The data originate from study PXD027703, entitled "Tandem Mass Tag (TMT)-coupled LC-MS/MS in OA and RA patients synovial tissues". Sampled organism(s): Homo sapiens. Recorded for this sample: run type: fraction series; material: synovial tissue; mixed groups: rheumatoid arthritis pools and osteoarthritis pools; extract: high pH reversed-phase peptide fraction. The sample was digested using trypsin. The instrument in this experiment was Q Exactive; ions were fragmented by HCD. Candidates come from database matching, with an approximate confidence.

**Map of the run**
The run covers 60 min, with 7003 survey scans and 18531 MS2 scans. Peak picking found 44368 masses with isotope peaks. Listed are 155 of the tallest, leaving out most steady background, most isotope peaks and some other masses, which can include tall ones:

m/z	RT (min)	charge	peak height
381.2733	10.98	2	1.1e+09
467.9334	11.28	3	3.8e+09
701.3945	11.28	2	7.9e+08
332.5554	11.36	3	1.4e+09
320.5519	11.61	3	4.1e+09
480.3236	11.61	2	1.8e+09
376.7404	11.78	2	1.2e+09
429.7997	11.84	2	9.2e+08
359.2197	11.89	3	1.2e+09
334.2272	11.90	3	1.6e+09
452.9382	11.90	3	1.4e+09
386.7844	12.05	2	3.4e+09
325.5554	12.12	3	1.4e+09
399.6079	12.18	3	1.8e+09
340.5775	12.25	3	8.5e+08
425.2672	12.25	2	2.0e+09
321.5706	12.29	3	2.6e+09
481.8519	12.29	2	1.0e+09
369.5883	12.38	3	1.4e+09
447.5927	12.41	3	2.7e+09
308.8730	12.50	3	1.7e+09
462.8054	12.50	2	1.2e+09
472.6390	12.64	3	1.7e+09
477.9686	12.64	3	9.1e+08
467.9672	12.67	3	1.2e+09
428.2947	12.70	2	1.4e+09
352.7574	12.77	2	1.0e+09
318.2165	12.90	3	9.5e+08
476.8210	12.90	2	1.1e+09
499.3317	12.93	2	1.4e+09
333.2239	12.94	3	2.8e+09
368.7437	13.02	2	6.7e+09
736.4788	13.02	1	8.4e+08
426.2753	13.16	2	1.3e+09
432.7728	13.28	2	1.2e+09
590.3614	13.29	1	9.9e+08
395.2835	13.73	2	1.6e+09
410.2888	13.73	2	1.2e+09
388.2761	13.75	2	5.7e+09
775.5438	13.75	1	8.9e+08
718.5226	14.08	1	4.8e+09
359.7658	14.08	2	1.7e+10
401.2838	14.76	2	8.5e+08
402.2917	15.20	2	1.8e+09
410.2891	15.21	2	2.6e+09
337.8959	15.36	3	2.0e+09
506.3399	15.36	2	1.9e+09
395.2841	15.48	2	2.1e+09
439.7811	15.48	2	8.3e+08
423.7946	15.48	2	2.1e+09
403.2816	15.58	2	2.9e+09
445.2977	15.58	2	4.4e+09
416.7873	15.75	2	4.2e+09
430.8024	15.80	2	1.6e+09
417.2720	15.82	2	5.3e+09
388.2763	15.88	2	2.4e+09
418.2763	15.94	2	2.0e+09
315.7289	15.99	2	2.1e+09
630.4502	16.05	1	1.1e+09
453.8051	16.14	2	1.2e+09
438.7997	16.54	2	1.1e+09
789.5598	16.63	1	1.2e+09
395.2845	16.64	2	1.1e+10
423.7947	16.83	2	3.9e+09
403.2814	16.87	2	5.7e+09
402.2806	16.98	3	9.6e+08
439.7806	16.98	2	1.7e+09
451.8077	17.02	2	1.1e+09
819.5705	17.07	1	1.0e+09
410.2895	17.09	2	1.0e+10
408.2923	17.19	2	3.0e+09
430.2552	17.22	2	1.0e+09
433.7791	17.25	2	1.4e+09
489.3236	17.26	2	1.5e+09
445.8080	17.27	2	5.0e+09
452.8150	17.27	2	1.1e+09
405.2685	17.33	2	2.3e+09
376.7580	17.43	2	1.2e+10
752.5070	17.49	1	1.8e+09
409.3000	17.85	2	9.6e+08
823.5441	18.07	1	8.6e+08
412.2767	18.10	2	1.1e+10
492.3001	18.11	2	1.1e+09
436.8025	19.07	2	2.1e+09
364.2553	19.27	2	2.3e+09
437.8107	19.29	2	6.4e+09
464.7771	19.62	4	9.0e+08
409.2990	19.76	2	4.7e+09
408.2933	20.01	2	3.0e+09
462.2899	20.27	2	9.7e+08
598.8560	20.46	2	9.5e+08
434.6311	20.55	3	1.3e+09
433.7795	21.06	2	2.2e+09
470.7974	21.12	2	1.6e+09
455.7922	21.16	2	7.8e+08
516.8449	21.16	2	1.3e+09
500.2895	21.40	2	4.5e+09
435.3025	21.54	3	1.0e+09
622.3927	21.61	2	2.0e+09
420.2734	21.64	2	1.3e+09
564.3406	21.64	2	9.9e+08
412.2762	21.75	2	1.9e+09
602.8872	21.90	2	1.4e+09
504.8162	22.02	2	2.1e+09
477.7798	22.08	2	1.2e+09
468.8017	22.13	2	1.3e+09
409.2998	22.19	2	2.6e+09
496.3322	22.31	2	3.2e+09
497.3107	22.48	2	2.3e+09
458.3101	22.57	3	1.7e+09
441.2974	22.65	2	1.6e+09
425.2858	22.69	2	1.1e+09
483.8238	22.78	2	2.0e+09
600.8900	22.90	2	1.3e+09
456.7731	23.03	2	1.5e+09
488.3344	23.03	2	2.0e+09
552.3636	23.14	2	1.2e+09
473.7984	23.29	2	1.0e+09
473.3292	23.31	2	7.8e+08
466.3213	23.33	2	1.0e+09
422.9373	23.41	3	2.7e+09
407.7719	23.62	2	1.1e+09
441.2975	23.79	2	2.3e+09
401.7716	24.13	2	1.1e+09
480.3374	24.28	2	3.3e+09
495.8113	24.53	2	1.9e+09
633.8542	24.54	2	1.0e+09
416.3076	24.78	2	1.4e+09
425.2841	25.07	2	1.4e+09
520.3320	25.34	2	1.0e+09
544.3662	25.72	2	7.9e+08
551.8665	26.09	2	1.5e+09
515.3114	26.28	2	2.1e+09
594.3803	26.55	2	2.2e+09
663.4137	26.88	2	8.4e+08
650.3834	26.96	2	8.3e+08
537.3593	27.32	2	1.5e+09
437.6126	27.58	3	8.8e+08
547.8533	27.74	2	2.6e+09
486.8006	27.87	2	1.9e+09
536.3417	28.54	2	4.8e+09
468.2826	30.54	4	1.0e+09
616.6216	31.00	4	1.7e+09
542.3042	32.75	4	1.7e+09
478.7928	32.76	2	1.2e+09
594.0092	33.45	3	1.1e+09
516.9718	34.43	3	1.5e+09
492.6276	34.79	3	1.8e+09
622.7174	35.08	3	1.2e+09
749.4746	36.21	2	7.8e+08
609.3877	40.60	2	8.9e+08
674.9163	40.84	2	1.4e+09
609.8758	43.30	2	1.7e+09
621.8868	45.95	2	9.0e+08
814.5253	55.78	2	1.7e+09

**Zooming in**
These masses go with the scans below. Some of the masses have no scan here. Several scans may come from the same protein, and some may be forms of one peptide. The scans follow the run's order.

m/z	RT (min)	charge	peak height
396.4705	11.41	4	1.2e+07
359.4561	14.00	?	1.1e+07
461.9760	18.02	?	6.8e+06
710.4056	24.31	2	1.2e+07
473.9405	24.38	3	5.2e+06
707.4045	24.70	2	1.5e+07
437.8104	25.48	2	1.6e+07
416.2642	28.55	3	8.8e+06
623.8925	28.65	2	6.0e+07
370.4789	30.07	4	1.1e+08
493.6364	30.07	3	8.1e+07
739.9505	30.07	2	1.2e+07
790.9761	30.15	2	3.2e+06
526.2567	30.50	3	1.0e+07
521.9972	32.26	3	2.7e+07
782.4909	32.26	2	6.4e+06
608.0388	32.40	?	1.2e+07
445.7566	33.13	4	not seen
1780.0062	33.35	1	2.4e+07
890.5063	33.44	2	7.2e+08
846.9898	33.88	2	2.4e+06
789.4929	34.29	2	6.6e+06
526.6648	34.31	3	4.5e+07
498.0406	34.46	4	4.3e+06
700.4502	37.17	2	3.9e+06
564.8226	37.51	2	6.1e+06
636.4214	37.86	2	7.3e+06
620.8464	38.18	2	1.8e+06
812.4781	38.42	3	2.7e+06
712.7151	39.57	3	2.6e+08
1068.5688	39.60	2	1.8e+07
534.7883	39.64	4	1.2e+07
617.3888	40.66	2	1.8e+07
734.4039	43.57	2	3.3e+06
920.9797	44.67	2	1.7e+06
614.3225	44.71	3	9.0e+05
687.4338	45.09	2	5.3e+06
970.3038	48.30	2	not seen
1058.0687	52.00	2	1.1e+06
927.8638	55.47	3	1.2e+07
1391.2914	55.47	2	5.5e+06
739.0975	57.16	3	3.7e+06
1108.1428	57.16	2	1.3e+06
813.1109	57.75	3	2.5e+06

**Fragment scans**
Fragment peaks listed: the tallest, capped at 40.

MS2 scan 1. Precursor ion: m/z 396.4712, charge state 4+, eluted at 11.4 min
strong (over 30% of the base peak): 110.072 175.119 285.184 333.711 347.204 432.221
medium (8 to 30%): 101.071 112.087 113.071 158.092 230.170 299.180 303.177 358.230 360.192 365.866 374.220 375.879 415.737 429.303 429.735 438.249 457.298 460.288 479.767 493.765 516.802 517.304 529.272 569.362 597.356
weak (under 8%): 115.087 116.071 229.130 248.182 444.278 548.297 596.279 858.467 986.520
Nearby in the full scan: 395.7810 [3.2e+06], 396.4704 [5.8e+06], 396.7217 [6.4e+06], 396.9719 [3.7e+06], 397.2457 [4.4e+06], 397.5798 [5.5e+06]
Marked peaks: y1 (175.119) | y3 (347.204) | y4 (460.288) | y5^2 (299.180) | b5 (858.467) | b5^2 (429.735) | b6 (986.520) | b6^2 (493.765) | y1-NH3 (158.092) | y2-NH3 (229.130) | immonium Q (101.071) | immonium H (110.072) | immonium R-NH3 (112.087) | intact tag (230.170)
Match: [+229.1629]-RENTQQHITAR
Probability correct: 0.99
Source protein: Cathepsin G (CTSG, P08311)

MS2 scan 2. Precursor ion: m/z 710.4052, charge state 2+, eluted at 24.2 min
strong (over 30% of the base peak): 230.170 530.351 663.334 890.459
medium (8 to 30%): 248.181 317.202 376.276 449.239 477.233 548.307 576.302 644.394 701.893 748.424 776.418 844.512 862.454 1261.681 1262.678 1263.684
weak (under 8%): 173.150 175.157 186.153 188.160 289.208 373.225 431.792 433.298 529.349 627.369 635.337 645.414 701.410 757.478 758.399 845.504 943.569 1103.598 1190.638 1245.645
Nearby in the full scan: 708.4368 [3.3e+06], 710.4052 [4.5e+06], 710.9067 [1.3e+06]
Marked peaks: y1 (376.276) | y2 (433.298) | y3 (530.351) | y4 (644.394) | y5 (757.478) | y6 (844.512) | y7 (943.569) | b1 (317.202) | b2 (477.233) | b3 (576.302) | b4 (663.334) | b5 (776.418) | b6 (890.459) | y4-NH3 (627.369) | a1 (289.208) | a2 (449.239) | a3 (548.307) | a4 (635.337) | a5 (748.424) | prec-NH3^2 (701.893) | intact tag (230.170)
Match: [+229.1629]-SC[+57.0215]VSLNPGK[+229.1629]
Probability correct: 0.99
Source protein: Macrophage mannose receptor 1 (MRC1, P22897)

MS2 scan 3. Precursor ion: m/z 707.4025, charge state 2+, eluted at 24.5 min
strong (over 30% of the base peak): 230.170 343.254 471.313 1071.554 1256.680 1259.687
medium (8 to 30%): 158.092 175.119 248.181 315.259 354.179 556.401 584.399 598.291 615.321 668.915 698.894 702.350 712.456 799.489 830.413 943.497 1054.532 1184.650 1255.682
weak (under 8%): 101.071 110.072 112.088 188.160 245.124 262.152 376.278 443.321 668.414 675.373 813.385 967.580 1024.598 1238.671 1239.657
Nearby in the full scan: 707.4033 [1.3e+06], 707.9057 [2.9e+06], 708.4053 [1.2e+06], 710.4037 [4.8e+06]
Marked peaks: y1 (175.119) | y2 (262.152) | y6 (615.321) | y7 (702.350) | y8 (830.413) | y9 (943.497) | y10 (1071.554) | b1 (343.254) | b2 (471.313) | b3 (584.399) | b4 (712.456) | b5 (799.489) | b7 (967.580) | b8 (1024.598) | y1-NH3 (158.092) | y2-NH3 (245.124) | y6-NH3 (598.291) | y8-NH3 (813.385) | y10-NH3 (1054.532) | a1 (315.259) | a2 (443.321) | a3 (556.401) | prec-NH3^2 (698.894) | internal-PAGQ (354.179) | immonium Q (101.071) | immonium R-NH3 (112.088) | intact tag (230.170)
Match: [+229.1629]-LQIQSPAGQSR
Probability correct: 0.99
Source protein: Cathepsin G (CTSG, P08311)

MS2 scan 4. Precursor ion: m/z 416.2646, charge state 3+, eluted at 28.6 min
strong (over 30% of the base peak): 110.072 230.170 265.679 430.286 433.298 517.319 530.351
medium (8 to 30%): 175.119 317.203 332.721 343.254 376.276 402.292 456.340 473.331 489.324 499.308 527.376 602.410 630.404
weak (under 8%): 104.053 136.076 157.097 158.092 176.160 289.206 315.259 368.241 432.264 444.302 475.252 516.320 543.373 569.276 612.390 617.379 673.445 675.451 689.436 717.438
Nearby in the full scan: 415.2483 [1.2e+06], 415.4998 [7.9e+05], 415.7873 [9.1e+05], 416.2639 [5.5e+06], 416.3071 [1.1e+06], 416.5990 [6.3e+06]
Marked peaks: y1 (376.276) | y2 (433.298) | y3 (530.351) | y3^2 (265.679) | y4 (617.379) | b1 (317.203) | b2 (430.286) | b3 (517.319) | b4 (630.404) | b5 (717.438) | b3-H2O (499.308) | b4-H2O (612.390) | a1 (289.206) | a2 (402.292) | a3 (489.324) | a4 (602.410) | a5 (689.436) | intact tag (230.170)
Match: [+229.1629]-SLSLSPGK[+229.1629]
Probability correct: 0.99
Source protein: Immunoglobulin gamma-1 heavy chain (P0DOX5)

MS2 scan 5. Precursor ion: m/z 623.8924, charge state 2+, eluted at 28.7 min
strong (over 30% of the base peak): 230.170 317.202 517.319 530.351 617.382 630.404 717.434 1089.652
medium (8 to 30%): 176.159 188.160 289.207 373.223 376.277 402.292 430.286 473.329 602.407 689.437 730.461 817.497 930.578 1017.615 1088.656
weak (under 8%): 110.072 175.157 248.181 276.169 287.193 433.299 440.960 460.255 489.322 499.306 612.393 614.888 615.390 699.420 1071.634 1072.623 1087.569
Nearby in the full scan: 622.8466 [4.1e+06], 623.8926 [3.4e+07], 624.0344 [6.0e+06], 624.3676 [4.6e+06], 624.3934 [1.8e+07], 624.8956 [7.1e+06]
The same neutral mass as scan 4, at another charge and at about the same time. The peaks in common include scan 4's b2, b3, b4, b5, y1, y2, y3 and y4.
Marked peaks: y1 (376.277) | y2 (433.299) | y3 (530.351) | y4 (617.382) | y5 (730.461) | y6 (817.497) | y7 (930.578) | b1 (317.202) | b2 (430.286) | b3 (517.319) | b4 (630.404) | b5 (717.434) | b3-H2O (499.306) | b4-H2O (612.393) | b5-H2O (699.420) | a1 (289.207) | a2 (402.292) | a3 (489.322) | a4 (602.407) | a5 (689.437) | prec-H2O^2 (614.888) | intact tag (230.170) | prec-H2O^2 13C (615.390)
Match: [+229.1629]-SLSLSPGK[+229.1629]
Probability correct: 0.99
Source protein: Immunoglobulin gamma-1 heavy chain (P0DOX5)

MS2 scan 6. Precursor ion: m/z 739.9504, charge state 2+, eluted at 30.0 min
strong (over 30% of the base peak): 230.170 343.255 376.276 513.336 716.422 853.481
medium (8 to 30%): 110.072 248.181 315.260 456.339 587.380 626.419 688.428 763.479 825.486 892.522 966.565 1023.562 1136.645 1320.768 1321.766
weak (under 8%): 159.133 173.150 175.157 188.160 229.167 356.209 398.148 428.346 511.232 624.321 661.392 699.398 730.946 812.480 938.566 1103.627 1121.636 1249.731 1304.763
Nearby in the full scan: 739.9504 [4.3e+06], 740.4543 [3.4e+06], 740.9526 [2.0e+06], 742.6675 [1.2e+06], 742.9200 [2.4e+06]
Marked peaks: y1 (376.276) | y2 (513.336) | y3 (626.419) | y4 (763.479) | y5 (892.522) | y6 (1023.562) | y7 (1136.645) | b1 (343.255) | b2 (456.339) | b3 (587.380) | b4 (716.422) | b5 (853.481) | b6 (966.565) | b7 (1103.627) | a1 (315.260) | a2 (428.346) | a4 (688.428) | a5 (825.486) | a6 (938.566) | prec-H2O^2 (730.946) | internal-MEH (398.148) | internal-LMEH (511.232) | immonium H (110.072) | intact tag (230.170)
Match: [+229.1629]-ILMEHIHK[+229.1629]
Probability correct: 0.99
Source protein: Large ribosomal subunit protein eL19 (RPL19, P84098)

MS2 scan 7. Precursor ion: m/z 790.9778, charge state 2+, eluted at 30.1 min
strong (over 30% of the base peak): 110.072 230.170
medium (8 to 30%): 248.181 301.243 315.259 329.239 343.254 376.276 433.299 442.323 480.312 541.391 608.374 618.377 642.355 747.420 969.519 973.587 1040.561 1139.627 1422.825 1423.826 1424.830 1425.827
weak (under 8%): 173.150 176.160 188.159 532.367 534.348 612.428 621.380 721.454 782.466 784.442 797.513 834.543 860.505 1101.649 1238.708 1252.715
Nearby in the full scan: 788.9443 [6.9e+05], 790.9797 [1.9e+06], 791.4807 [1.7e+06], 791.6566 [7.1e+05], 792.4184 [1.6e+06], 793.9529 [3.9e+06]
Marked peaks: y1 (376.276) | y3 (618.377) | y4 (747.420) | y5 (860.505) | y6 (973.587) | y7 (1101.649) | y8 (1238.708) | b1 (343.254) | b2 (480.312) | b3 (608.374) | b4 (721.454) | b5 (834.543) | a1 (315.259) | prec-NH3^2 (782.466) | immonium H (110.072) | intact tag (230.170)
Match: [+229.1629]-LHQLLENQK[+229.1629]
Probability correct: 0.99
Source protein: Uveal autoantigen with coiled-coil domains and ankyrin repeats (UACA, Q9BZF9)

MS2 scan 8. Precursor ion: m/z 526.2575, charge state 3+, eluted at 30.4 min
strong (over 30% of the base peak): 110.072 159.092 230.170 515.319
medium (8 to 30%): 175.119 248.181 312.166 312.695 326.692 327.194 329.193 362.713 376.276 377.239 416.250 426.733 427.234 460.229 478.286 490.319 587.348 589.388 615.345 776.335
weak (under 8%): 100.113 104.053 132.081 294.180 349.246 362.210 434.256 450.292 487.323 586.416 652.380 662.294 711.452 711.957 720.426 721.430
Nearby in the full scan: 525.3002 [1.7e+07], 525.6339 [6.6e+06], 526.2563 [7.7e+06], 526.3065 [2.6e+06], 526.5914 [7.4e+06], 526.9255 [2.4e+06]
Marked peaks: y1 (175.119) | y3 (329.193) | y4 (460.229) | y6 (662.294) | y7 (776.335) | b1 (377.239) | b2 (478.286) | b3 (615.345) | y3-NH3 (312.166) | a1 (349.246) | a2 (450.292) | a3 (587.348) | immonium M (104.053) | immonium H (110.072) | immonium W (159.092) | intact tag (230.170)
Match: [+229.1629]-FTHWNSDMPGR
Probability correct: 0.99
Source protein: Macrophage mannose receptor 1 (MRC1, P22897)

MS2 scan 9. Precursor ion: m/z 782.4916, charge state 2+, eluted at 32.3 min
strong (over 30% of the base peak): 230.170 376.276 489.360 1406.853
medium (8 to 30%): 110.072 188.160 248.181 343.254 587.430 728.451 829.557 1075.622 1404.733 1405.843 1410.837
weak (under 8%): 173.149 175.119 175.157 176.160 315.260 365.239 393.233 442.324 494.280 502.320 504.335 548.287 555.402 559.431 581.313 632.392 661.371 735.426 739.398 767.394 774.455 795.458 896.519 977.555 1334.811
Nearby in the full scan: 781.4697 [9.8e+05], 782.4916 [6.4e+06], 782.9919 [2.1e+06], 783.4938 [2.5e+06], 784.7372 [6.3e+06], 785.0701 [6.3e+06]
Marked peaks: y1 (376.276) | y2 (489.360) | y4 (735.426) | y6 (977.555) | b1 (587.430) | b3 (829.557) | b5 (1075.622) | a1 (559.431) | intact tag (230.170)
Match: [+229.1629]-K[+229.1629]LEMDLK[+229.1629]
Probability correct: 0.90
Source protein: Myosin-9 (MYH9, P35579)

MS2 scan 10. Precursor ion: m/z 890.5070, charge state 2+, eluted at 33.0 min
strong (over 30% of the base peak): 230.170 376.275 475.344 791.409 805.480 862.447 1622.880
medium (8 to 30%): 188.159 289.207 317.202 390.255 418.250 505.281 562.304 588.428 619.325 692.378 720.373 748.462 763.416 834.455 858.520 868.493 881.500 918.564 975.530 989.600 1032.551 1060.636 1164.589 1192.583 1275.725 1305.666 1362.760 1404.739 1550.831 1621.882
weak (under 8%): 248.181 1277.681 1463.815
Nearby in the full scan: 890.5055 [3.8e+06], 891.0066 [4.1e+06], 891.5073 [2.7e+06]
Marked peaks: y1 (376.275) | y2 (475.344) | y3 (588.428) | y4 (748.462) | y5 (805.480) | y6 (918.564) | y7 (989.600) | y8 (1060.636) | y11 (1275.725) | y12 (1362.760) | y13 (1463.815) | b1 (317.202) | b2 (418.250) | b3 (505.281) | b4 (562.304) | b5 (619.325) | b6 (720.373) | b7 (791.409) | b8 (862.447) | b9 (975.530) | b10 (1032.551) | b11 (1192.583) | b12 (1305.666) | b13 (1404.739) | a1 (289.207) | a2 (390.255) | a6 (692.378) | a7 (763.416) | a8 (834.455) | a11 (1164.589) | prec-H2O^2 (881.500) | intact tag (230.170)
Match: [+229.1629]-STSGGTAALGC[+57.0215]LVK[+229.1629]
Probability correct: 0.99
Source protein: Immunoglobulin gamma-1 heavy chain (P0DOX5) (or a close relative)

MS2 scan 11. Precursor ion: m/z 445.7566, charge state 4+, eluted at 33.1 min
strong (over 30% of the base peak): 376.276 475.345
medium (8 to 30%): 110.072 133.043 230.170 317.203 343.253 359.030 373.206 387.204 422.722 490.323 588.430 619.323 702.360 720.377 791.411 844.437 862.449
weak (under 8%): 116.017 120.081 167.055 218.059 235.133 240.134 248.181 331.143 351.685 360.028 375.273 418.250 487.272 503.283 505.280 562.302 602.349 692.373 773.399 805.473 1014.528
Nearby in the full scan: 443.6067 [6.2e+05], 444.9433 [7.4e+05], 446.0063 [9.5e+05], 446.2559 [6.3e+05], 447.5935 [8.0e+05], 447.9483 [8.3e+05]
The same neutral mass as scan 10, in a different charge state and at about the same time. The peaks in common include that scan's b5, b6, b7, b8, y1, y2, y3 and y5.
Marked peaks: y1 (376.276) | y2 (475.345) | y3 (588.430) | y5 (805.473) | b1 (317.203) | b2 (418.250) | b3 (505.280) | b4 (562.302) | b5 (619.323) | b6 (720.377) | b7 (791.411) | b8 (862.449) | b3-H2O (487.272) | b6-H2O (702.360) | b7-H2O (773.399) | b8-H2O (844.437) | a6 (692.373) | internal-GC[+57.0215] (218.059) | internal-LGC[+57.0215] (331.143) | immonium C(cam) (133.043) | intact tag (230.170)
Match: [+229.1629]-STSGGTAALGC[+57.0215]LVK[+229.1629]
Probability correct: 0.99
Source protein: Immunoglobulin gamma-1 heavy chain (P0DOX5) (or a close relative)

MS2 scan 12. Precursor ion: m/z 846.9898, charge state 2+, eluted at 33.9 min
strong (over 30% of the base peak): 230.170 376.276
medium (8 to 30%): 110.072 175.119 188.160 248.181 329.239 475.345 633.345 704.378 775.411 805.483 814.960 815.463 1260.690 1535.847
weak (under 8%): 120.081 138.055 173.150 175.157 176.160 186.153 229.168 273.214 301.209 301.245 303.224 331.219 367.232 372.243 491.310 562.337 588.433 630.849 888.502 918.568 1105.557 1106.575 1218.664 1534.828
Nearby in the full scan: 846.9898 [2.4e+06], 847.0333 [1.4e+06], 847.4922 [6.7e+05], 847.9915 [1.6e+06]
Compared with scan 11, the neutral mass is about 87.03 Da lighter. Recurring here: that scan's y1, y2, y3 and y5. Moved by the same mass: scan 11's b2 to 331.219 (b1 here), b6 to 633.345 (b5 here), b7 to 704.378 (b6 here), b8 to 775.411 (b7 here).
Marked peaks: y1 (376.276) | y2 (475.345) | y3 (588.433) | y5 (805.483) | y6 (918.568) | b1 (331.219) | b5 (633.345) | b6 (704.378) | b7 (775.411) | b8 (888.502) | b10 (1105.557) | a1 (303.224) | intact tag (230.170)
Match: [+229.1629]-TSGGTAALGC[+57.0215]LVK[+229.1629]
Probability correct: 0.99
Source protein: Immunoglobulin gamma-1 heavy chain (P0DOX5) (or a close relative)

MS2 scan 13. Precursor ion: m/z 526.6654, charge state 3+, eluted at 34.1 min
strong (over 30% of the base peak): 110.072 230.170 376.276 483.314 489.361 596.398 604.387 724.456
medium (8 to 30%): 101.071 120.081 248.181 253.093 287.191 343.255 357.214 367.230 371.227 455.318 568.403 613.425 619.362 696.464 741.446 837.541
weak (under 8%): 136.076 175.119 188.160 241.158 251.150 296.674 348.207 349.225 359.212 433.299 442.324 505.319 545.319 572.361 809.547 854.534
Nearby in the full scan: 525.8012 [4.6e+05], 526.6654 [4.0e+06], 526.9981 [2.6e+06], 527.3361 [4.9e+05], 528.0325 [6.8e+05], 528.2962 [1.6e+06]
Marked peaks: y1 (376.276) | y2 (489.361) | y3 (604.387) | y4 (741.446) | y4^2 (371.227) | y5 (854.534) | b1 (287.191) | b3 (483.314) | b4 (596.398) | b5 (724.456) | b6 (837.541) | b8^2 (545.319) | a3 (455.318) | a4 (568.403) | a5 (696.464) | a6 (809.547) | internal-LH (251.150) | internal-HD (253.093) | immonium Q (101.071) | immonium H (110.072) | intact tag (230.170)
Match: [+229.1629]-GPVLQLHDLK[+229.1629]
Probability correct: 0.99
Source protein: Cell surface glycoprotein MUC18 (MCAM, P43121)

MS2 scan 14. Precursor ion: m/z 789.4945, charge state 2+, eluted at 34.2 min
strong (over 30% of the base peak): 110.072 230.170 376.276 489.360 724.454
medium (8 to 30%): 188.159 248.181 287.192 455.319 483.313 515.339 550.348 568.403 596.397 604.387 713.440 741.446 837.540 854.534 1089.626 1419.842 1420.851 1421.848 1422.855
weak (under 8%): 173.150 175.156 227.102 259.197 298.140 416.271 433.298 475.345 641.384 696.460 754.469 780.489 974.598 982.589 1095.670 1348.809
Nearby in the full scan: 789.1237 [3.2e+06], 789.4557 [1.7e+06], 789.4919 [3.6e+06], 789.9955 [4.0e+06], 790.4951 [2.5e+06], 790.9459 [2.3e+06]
Same neutral mass as scan 13, in a different charge state and at about the same time. Recurring here: that scan's b4, b5, b6, y1, y2, y3, y4 and y5.
Marked peaks: y1 (376.276) | y2 (489.360) | y3 (604.387) | y4 (741.446) | y5 (854.534) | y6 (982.589) | y7 (1095.670) | b1 (287.192) | b3 (483.313) | b4 (596.397) | b5 (724.454) | b6 (837.540) | b7 (974.598) | b8 (1089.626) | a1 (259.197) | a3 (455.319) | a4 (568.403) | a5 (696.460) | prec-H2O^2 (780.489) | immonium H (110.072) | intact tag (230.170)
Match: [+229.1629]-GPVLQLHDLK[+229.1629]
Probability correct: 0.99
Source protein: Cell surface glycoprotein MUC18 (MCAM, P43121)

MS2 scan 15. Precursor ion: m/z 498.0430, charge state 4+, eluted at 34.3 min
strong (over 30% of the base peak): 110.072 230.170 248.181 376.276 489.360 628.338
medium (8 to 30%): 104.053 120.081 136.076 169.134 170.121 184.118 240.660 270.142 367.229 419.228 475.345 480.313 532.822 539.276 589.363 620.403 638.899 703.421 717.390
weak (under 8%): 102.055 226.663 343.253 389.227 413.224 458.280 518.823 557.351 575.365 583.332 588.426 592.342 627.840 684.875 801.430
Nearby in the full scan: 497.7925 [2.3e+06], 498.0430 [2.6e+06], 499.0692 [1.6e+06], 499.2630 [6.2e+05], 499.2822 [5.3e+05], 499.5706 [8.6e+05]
Marked peaks: no ion series assigned
Match: unidentified

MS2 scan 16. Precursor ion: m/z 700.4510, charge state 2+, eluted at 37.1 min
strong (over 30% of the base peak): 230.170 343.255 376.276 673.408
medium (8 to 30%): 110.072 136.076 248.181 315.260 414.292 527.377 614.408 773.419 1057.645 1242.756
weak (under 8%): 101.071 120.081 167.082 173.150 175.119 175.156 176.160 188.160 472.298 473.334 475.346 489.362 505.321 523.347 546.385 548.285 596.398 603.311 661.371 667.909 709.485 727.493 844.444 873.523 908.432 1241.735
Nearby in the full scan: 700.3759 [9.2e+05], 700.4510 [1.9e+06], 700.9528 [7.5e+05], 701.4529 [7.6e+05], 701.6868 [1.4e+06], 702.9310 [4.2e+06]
Marked peaks: y1 (376.276) | y2 (505.321) | y4 (673.408) | y6 (873.523) | y8 (1057.645) | b1 (343.255) | b2 (414.292) | b3 (527.377) | b4 (614.408) | b5 (727.493) | b4-H2O (596.398) | b5-H2O (709.485) | a1 (315.260) | intact tag (230.170)
Match: [+229.1629]-LALSIPAEK[+229.1629]
Probability correct: 0.99
Source protein: Uveal autoantigen with coiled-coil domains and ankyrin repeats (UACA, Q9BZF9)

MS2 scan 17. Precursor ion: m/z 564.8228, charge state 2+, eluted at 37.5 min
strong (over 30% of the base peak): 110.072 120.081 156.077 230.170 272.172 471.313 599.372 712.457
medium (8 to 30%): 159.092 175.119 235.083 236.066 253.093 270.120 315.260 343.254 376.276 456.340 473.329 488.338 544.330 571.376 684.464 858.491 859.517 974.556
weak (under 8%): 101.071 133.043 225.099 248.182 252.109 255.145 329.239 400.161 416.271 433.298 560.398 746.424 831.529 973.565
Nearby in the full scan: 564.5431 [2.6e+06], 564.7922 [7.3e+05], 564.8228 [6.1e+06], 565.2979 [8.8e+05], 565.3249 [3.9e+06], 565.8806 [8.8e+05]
Marked peaks: y1 (156.077) | y2 (270.120) | b1 (343.254) | b2 (471.313) | b3 (599.372) | b4 (712.457) | b5 (859.517) | b6 (973.565) | y2-H2O (252.109) | y2-NH3 (253.093) | y3-NH3 (400.161) | a1 (315.260) | a3 (571.376) | a4 (684.464) | a5 (831.529) | immonium Q (101.071) | immonium H (110.072) | immonium F (120.081) | intact tag (230.170)
Match: [+229.1629]-LQQLFNH
Probability correct: 0.99
Source protein: Myosin-9 (MYH9, P35579) (or a close relative)

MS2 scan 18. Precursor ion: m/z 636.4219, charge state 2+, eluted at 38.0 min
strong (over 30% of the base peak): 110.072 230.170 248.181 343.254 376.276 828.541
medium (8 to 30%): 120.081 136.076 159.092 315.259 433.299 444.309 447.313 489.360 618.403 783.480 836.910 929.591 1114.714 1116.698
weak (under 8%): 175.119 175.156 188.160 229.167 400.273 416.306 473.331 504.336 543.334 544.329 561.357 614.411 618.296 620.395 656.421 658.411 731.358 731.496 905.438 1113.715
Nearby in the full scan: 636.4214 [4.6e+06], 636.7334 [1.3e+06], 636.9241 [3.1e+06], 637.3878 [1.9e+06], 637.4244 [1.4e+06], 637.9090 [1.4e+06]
Marked peaks: y1 (376.276) | y2 (489.360) | y3 (618.403) | y5 (828.541) | y6 (929.591) | b1 (343.254) | b5 (783.480) | a1 (315.259) | a2 (416.306) | intact tag (230.170)
Match: [+229.1629]-LTPLEIK[+229.1629]
Probability correct: 0.90
Not ruled out: [+229.1629]-LTPLELK[+229.1629] (0.10)
The I/L forms fit the peaks equally well.
Source protein: CD2-associated protein (CD2AP, Q9Y5K6) (or a close relative)

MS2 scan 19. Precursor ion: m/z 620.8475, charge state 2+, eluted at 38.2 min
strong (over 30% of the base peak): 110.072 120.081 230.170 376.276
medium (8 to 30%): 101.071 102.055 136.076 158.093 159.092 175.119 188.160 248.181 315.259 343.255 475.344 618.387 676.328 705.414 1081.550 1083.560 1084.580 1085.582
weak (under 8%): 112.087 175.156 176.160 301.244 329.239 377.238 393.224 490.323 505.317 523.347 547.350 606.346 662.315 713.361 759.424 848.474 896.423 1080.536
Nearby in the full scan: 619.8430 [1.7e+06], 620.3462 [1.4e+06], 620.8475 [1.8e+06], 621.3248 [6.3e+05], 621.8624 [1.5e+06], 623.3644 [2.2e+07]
Marked peaks: y1 (175.119) | y3 (393.224) | b4 (606.346) | b6 (848.474) | y1-NH3 (158.093) | immonium E (102.055) | immonium R-NH3 (112.087) | immonium F (120.081) | intact tag (230.170)
Match: [+229.1629]-TAFGIEFAR
Probability correct: 0.55
Source protein: Integrin alpha-11 (ITGA11, Q9UKX5), if the peptide is right

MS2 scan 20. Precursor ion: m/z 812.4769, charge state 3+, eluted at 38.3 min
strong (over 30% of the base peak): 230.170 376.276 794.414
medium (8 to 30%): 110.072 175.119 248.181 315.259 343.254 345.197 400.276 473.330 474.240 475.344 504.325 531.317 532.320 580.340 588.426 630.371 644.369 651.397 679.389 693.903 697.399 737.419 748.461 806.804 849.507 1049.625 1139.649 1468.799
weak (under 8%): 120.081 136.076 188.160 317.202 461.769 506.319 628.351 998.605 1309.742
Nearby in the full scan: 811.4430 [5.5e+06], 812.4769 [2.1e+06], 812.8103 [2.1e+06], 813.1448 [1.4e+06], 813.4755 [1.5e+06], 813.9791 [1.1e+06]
Marked peaks: y1 (376.276) | y2 (475.344) | y3 (588.426) | y4 (748.461) | y5 (849.507) | y7 (1049.625) | b1 (345.197) | b2 (474.240) | b6^2 (580.340) | b7^2 (644.369) | b8^2 (693.903) | b9^2 (737.419) | y9-NH3^2 (630.371) | a1 (317.202) | prec-NH3^3 (806.804) | intact tag (230.170)
Match: [+229.1629]-DELTK[+229.1629]NQVSLTC[+57.0215]LVK[+229.1629]
Probability correct: 0.99
Source protein: Immunoglobulin gamma-1 heavy chain (P0DOX5) (or a close relative)

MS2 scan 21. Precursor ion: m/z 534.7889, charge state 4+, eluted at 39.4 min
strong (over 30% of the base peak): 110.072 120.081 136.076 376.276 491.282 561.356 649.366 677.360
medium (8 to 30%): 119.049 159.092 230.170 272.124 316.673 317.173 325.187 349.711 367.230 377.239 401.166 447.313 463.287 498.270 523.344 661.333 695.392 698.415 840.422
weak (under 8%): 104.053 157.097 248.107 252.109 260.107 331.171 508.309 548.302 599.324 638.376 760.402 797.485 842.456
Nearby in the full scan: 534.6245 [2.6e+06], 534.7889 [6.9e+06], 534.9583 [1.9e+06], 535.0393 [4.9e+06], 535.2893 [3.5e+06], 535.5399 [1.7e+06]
Marked peaks: y1 (376.276) | y2 (447.313) | y3 (561.356) | y4 (698.415) | y4^2 (349.711) | y5 (797.485) | y9^2 (599.324) | b1 (377.239) | b2 (491.282) | b3 (677.360) | b4 (840.422) | a2 (463.287) | a3 (649.366) | internal-GV (157.097) | internal-HN (252.109) | internal-VDG (272.124) | internal-DGVE (401.166) | immonium H (110.072) | immonium F (120.081) | immonium Y (136.076) | immonium W (159.092) | intact tag (230.170)
Match: [+229.1629]-FNWYVDGVEVHNAK[+229.1629]
Probability correct: 0.99
Source protein: Immunoglobulin gamma-1 heavy chain (P0DOX5) (or a close relative)
Likely also present: [+229.1629]-HMYVFGDFK[+229.1629] (3+), giving b2 (498.270) | y2 (523.344) | y3 (638.376) | b3 (661.333) | y4 (695.392) | b4 (760.402) | y5 (842.456)

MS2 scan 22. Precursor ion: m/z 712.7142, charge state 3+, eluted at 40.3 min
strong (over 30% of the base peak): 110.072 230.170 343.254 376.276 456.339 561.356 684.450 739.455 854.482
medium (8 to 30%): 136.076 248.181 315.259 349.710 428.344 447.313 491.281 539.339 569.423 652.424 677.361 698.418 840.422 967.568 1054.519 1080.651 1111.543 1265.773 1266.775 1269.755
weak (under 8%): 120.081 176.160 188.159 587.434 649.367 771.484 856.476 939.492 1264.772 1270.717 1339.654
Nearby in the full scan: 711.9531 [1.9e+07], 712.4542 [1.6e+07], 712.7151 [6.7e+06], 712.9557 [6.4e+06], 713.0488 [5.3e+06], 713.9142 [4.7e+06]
The same neutral mass as scan 21, at another charge. Recurring here: scan 21's b2, b3, b4, y1, y2, y3, y4 and y4^2.
Marked peaks: y1 (376.276) | y2 (447.313) | y3 (561.356) | y4 (698.418) | y4^2 (349.710) | b2 (491.281) | b3 (677.361) | b4 (840.422) | b5 (939.492) | b6 (1054.519) | b7 (1111.543) | b9 (1339.654) | a3 (649.367) | immonium H (110.072) | immonium F (120.081) | immonium Y (136.076) | intact tag (230.170)
Match: [+229.1629]-FNWYVDGVEVHNAK[+229.1629]
Probability correct: 0.99
Source protein: Immunoglobulin gamma-1 heavy chain (P0DOX5) (or a close relative)
Likely also present: [+229.1629]-ILIDSIYK[+229.1629] (2+), giving b2 (456.339) | y2 (539.339) | b3 (569.423) | y3 (652.424) | b4 (684.450) | y4 (739.455) | b5 (771.484) | y5 (854.482) | y6 (967.568) | y7 (1080.651)

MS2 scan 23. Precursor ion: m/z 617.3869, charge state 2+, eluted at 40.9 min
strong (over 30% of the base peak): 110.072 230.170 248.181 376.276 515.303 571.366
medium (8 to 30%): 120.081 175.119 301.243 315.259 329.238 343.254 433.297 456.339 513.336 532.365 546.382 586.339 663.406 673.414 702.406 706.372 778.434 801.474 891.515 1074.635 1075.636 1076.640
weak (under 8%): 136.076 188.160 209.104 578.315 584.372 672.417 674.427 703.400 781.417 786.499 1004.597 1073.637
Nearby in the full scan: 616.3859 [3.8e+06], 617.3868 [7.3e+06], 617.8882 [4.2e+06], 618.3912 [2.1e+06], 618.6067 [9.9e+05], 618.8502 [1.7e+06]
Marked peaks: y1 (376.276) | y2 (433.297) | y3 (532.365) | y4 (663.406) | y5 (778.434) | y6 (891.515) | b1 (343.254) | b2 (456.339) | b3 (571.366) | b4 (702.406) | b5 (801.474) | a1 (315.259) | intact tag (230.170)
Match: [+229.1629]-LLDMVGK[+229.1629]
Probability correct: 0.99
Source protein: GTP-binding protein Rheb (RHEB, Q15382)

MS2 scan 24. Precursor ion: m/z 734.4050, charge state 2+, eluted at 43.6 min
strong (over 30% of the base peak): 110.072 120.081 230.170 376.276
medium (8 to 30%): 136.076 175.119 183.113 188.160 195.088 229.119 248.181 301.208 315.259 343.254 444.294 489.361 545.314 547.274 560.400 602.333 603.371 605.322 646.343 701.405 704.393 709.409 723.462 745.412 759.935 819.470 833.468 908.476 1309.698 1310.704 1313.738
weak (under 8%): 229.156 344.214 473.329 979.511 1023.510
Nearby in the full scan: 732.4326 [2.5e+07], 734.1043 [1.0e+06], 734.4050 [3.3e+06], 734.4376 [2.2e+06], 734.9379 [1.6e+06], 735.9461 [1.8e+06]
Marked peaks: y1 (175.119) | y4 (444.294) | b2 (344.214) | b4 (605.322) | b5 (704.393) | b7 (908.476) | b8 (1023.510) | immonium F (120.081) | intact tag (230.170)
Match: [+229.1629]-GGFNVFGDGLVR with an M+1 precursor
Probability correct: 0.99
Source protein: Mesenteric estrogen-dependent adipogenesis protein (MEDAG, Q5VYS4)

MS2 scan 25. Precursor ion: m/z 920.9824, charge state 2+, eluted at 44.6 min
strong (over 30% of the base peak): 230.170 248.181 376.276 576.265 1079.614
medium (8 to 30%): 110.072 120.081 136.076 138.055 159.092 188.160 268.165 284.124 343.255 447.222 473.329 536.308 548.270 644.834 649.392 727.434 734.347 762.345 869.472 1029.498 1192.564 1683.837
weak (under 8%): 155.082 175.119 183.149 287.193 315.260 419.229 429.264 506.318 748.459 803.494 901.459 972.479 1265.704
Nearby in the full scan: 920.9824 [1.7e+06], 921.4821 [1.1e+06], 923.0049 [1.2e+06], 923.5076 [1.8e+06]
Marked peaks: y1 (376.276) | y2 (536.308) | y3 (649.392) | y5 (869.472) | y7 (1079.614) | y8 (1265.704) | b1 (287.193) | b2 (447.222) | b3 (576.265) | b4 (762.345) | b6 (972.479) | b7 (1029.498) | b8 (1192.564) | a2 (419.229) | a3 (548.270) | a4 (734.347) | internal-PLG (268.165) | immonium Y (136.076) | immonium W (159.092) | intact tag (230.170)
Match: [+229.1629]-GC[+57.0215]EWPLGYIC[+57.0215]K[+229.1629]
Probability correct: 0.99
Source protein: Macrophage mannose receptor 1 (MRC1, P22897)

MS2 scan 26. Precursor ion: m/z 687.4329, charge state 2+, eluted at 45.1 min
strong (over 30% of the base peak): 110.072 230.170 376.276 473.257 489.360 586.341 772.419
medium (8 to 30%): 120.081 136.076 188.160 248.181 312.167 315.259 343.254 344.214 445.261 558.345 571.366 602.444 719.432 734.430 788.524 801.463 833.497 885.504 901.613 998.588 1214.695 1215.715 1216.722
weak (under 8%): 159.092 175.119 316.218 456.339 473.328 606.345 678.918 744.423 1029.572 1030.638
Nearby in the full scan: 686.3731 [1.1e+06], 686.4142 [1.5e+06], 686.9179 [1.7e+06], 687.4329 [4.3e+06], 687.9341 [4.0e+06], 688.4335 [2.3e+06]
Marked peaks: y1 (376.276) | y2 (489.360) | y3 (602.444) | y4 (788.524) | y5 (901.613) | b1 (344.214) | b2 (473.257) | b3 (586.341) | b4 (772.419) | b5 (885.504) | b6 (998.588) | a1 (316.218) | a2 (445.261) | a3 (558.345) | a4 (744.423) | prec-NH3^2 (678.918) | immonium W (159.092) | intact tag (230.170)
Match: [+229.1629]-NEIWLLK[+229.1629]
Probability correct: 0.99
Source protein: Heme-binding protein 1 (HEBP1, Q9NRV9)
Likely also present: [+229.1629]-LLDYVPIGPR (2+), giving y1 (175.119) | b2 (456.339) | b3 (571.366) | b4 (734.430) | y7 (801.463) | b5 (833.497) | y9 (1029.572)

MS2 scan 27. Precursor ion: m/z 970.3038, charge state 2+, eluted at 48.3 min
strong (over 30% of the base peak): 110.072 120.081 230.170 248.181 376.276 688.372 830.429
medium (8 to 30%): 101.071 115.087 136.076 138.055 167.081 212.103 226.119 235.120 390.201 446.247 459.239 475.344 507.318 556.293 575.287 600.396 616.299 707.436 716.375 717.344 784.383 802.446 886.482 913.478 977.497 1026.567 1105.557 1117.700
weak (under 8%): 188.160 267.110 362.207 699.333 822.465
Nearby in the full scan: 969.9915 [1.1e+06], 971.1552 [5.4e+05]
Marked peaks: no ion series assigned
Match: none found

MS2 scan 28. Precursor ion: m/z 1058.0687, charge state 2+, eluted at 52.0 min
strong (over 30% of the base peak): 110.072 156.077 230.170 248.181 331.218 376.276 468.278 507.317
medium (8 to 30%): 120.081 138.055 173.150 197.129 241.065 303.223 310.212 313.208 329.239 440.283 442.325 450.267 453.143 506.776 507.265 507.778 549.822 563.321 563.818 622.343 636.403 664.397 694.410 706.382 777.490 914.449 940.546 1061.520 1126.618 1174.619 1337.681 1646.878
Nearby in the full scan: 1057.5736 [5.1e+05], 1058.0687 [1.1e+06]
Marked peaks: y1 (376.276) | y2 (507.317) | y3 (622.343) | y5 (914.449) | y6 (1061.520) | y11 (1646.878) | b1 (331.218) | b2 (468.278) | b4 (664.397) | b5 (777.490) | b6 (940.546) | b2-H2O (450.267) | a1 (303.223) | a2 (440.283) | a4 (636.403) | internal-PV (197.129) | internal-PVL (310.212) | immonium H (110.072) | immonium F (120.081) | intact tag (230.170)
Match: [+229.1629]-THPVLYLFYEDMK[+229.1629] with an M+1 precursor
Probability correct: 0.90
Source protein: Sulfotransferase 1A1 (SULT1A1, P50225) (or a close relative)

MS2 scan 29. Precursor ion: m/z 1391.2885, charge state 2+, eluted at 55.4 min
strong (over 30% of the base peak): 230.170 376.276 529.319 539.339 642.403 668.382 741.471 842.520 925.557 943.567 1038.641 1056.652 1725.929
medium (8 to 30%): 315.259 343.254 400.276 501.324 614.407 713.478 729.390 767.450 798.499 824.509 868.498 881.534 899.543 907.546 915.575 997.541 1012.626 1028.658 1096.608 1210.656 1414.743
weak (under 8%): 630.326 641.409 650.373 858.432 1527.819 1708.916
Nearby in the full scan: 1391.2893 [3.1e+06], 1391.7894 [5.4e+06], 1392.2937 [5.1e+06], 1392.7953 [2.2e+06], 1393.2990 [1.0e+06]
Marked peaks: y1 (376.276) | y2 (539.339) | y3 (668.382) | y4 (767.450) | y5 (868.498) | y6 (997.541) | y7 (1096.608) | y8 (1210.656) | y10 (1414.743) | y11 (1527.819) | y13 (1725.929) | b1 (343.254) | b2 (400.276) | b3 (529.319) | b4 (642.403) | b5 (741.471) | b6 (842.520) | b7 (943.567) | b8 (1056.652) | y3-H2O (650.373) | b6-H2O (824.509) | b7-H2O (925.557) | b8-H2O (1038.641) | a1 (315.259) | a3 (501.324) | a4 (614.407) | a5 (713.478) | a7 (915.575) | a8 (1028.658) | internal-PTIGFN (630.326) | intact tag (230.170)
Match: [+229.1629]-LGEIVTTIPTIGFNVETVEYK[+229.1629]
Probability correct: 0.99
Source protein: ADP-ribosylation factor 1 (ARF1, P84077) (or a close relative)

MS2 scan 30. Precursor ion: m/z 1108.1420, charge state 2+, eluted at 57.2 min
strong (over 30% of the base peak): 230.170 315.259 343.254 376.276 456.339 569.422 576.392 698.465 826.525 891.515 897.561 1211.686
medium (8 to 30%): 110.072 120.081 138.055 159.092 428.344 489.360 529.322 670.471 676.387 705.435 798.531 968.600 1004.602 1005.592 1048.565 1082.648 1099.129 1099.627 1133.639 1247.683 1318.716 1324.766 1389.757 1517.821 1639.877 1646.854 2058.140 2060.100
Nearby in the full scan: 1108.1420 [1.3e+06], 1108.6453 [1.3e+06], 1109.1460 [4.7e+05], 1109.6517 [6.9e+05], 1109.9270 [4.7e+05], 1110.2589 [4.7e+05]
Marked peaks: y1 (376.276) | y2 (489.360) | y3 (576.392) | y4 (705.435) | y5 (891.515) | y6 (1004.602) | y7 (1133.639) | y8 (1247.683) | y9 (1318.716) | y10 (1389.757) | y11 (1517.821) | y12 (1646.854) | b1 (343.254) | b2 (456.339) | b3 (569.422) | b4 (698.465) | b5 (826.525) | b6 (897.561) | b7 (968.600) | b8 (1082.648) | b9 (1211.686) | b10 (1324.766) | b12 (1639.877) | a1 (315.259) | a2 (428.344) | a4 (670.471) | a5 (798.531) | prec-H2O^2 (1099.129) | prec-NH3^2 (1099.627) | immonium W (159.092) | intact tag (230.170)
Match: [+229.1629]-LLLEQAANEIWESIK[+229.1629]
Probability correct: 0.99
Source protein: Ubiquitin-like modifier-activating enzyme ATG7 (ATG7, O95352)

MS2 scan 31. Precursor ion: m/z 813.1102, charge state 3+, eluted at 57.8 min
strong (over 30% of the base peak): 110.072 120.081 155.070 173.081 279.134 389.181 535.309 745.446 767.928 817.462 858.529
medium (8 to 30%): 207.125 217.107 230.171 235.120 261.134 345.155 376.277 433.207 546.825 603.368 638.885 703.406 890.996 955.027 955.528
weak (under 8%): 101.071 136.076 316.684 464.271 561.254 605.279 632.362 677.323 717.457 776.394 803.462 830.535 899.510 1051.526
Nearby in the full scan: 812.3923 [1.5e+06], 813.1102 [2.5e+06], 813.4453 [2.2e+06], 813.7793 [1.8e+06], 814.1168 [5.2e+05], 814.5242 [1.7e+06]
Marked peaks: y2 (279.134) | b2 (464.271) | b3 (535.309) | b4 (632.362) | b5 (745.446) | b6 (858.529) | b8^2 (546.825) | b9^2 (603.368) | b10^2 (638.885) | b11^2 (703.406) | b12^2 (767.928) | b13^2 (817.462) | b14^2 (890.996) | b15^2 (955.027) | a6 (830.535) | internal-PH-CO (207.125) | internal-PH (235.120) | internal-PHLAEE (677.323) | immonium Q (101.071) | immonium H (110.072) | immonium F (120.081) | immonium Y (136.076) | intact tag (230.171) | b15^2 13C (955.528)
Match: [+229.1629]-SFAPILPHLAEEVFQHIPY
Probability correct: 0.99
Source protein: Isoleucine--tRNA ligase, mitochondrial (IARS2, Q9NSE4)

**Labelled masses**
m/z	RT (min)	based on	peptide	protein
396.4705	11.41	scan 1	[+229.1629]-RENTQQHITAR	CTSG
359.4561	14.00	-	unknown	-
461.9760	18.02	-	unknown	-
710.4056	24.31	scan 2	[+229.1629]-SC[+57.0215]VSLNPGK[+229.1629]	MRC1
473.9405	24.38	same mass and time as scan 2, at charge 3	[+229.1629]-SC[+57.0215]VSLNPGK[+229.1629]	MRC1
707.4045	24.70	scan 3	[+229.1629]-LQIQSPAGQSR	CTSG
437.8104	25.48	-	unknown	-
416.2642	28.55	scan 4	[+229.1629]-SLSLSPGK[+229.1629]	Immunoglobulin gamma-1 heavy chain (P0DOX5)
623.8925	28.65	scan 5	[+229.1629]-SLSLSPGK[+229.1629]	Immunoglobulin gamma-1 heavy chain (P0DOX5)
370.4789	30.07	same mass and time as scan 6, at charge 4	[+229.1629]-ILMEHIHK[+229.1629]	RPL19
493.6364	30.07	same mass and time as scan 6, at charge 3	[+229.1629]-ILMEHIHK[+229.1629]	RPL19
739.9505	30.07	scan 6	[+229.1629]-ILMEHIHK[+229.1629]	RPL19
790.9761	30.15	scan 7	[+229.1629]-LHQLLENQK[+229.1629]	UACA
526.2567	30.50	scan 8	[+229.1629]-FTHWNSDMPGR	MRC1
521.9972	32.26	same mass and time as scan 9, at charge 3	[+229.1629]-K[+229.1629]LEMDLK[+229.1629]	MYH9
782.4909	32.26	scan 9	[+229.1629]-K[+229.1629]LEMDLK[+229.1629]	MYH9
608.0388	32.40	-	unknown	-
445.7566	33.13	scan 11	[+229.1629]-STSGGTAALGC[+57.0215]LVK[+229.1629]	Immunoglobulin gamma-1 heavy chain (P0DOX5) (or a close relative)
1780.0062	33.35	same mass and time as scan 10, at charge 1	[+229.1629]-STSGGTAALGC[+57.0215]LVK[+229.1629]	Immunoglobulin gamma-1 heavy chain (P0DOX5) (or a close relative)
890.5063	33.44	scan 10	[+229.1629]-STSGGTAALGC[+57.0215]LVK[+229.1629]	Immunoglobulin gamma-1 heavy chain (P0DOX5) (or a close relative)
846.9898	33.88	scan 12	[+229.1629]-TSGGTAALGC[+57.0215]LVK[+229.1629]	Immunoglobulin gamma-1 heavy chain (P0DOX5) (or a close relative)
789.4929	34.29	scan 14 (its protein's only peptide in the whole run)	[+229.1629]-GPVLQLHDLK[+229.1629]	MCAM (rests on one peptide)
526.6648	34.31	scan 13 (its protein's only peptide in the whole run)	[+229.1629]-GPVLQLHDLK[+229.1629]	MCAM (rests on one peptide)
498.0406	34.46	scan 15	unknown	-
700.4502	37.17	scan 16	[+229.1629]-LALSIPAEK[+229.1629]	UACA
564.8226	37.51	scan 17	[+229.1629]-LQQLFNH	MYH9 (or a close relative)
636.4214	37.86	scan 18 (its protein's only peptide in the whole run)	[+229.1629]-LTPLEIK[+229.1629]	CD2AP (or a close relative) (rests on one peptide)
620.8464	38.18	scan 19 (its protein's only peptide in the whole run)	[+229.1629]-TAFGIEFAR (uncertain)	ITGA11, if the peptide is right (rests on one peptide)
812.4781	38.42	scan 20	[+229.1629]-DELTK[+229.1629]NQVSLTC[+57.0215]LVK[+229.1629]	Immunoglobulin gamma-1 heavy chain (P0DOX5) (or a close relative)
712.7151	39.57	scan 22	[+229.1629]-FNWYVDGVEVHNAK[+229.1629]	Immunoglobulin gamma-1 heavy chain (P0DOX5) (or a close relative)
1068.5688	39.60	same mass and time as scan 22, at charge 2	[+229.1629]-FNWYVDGVEVHNAK[+229.1629]	Immunoglobulin gamma-1 heavy chain (P0DOX5) (or a close relative)
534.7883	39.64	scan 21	[+229.1629]-FNWYVDGVEVHNAK[+229.1629]	Immunoglobulin gamma-1 heavy chain (P0DOX5) (or a close relative)
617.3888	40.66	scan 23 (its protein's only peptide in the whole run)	[+229.1629]-LLDMVGK[+229.1629]	RHEB (rests on one peptide)
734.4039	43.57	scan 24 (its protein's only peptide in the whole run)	[+229.1629]-GGFNVFGDGLVR with an M+1 precursor	MEDAG (rests on one peptide)
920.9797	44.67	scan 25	[+229.1629]-GC[+57.0215]EWPLGYIC[+57.0215]K[+229.1629]	MRC1
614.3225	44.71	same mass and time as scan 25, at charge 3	[+229.1629]-GC[+57.0215]EWPLGYIC[+57.0215]K[+229.1629]	MRC1
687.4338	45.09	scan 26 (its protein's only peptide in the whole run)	[+229.1629]-NEIWLLK[+229.1629]	HEBP1 (rests on one peptide)
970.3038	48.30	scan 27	unknown	-
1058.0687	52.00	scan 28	[+229.1629]-THPVLYLFYEDMK[+229.1629] with an M+1 precursor	SULT1A1 (or a close relative)
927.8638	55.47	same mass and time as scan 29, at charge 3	[+229.1629]-LGEIVTTIPTIGFNVETVEYK[+229.1629]	ARF1 (or a close relative)
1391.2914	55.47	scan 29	[+229.1629]-LGEIVTTIPTIGFNVETVEYK[+229.1629]	ARF1 (or a close relative)
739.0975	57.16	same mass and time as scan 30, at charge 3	[+229.1629]-LLLEQAANEIWESIK[+229.1629]	ATG7
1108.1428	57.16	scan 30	[+229.1629]-LLLEQAANEIWESIK[+229.1629]	ATG7
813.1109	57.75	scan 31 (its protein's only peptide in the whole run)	[+229.1629]-SFAPILPHLAEEVFQHIPY	IARS2 (rests on one peptide)

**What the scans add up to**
- Scans 1 and 3: 2 peptides of Cathepsin G (CTSG, P08311). These scans cover residues 38-48 and 82-92 of its 255 residues.
- Scans 2, 8 and 25: 3 peptides of Macrophage mannose receptor 1 (MRC1, P22897). These scans cover residues 315-323, 477-487 and 586-596 of its 1456 residues.
- Scans 4, 5, 10, 11, 12, 20, 21 and 22: 5 peptides of Immunoglobulin gamma-1 heavy chain (P0DOX5). These scans cover residues 136-149, 277-290, 358-372 and 442-449 of its 449 residues. 4 of the peptides could also come from a close relative.
- Scans 7 and 16: 2 peptides of Uveal autoantigen with coiled-coil domains and ankyrin repeats (UACA, Q9BZF9). These scans cover residues 623-631 and 1152-1160 of its 1416 residues.
- Scans 9 and 17: 2 peptides of Myosin-9 (MYH9, P35579). These scans cover residues 476-482 and 1614-1620 of its 1960 residues. 1 of the peptides could also come from a close relative.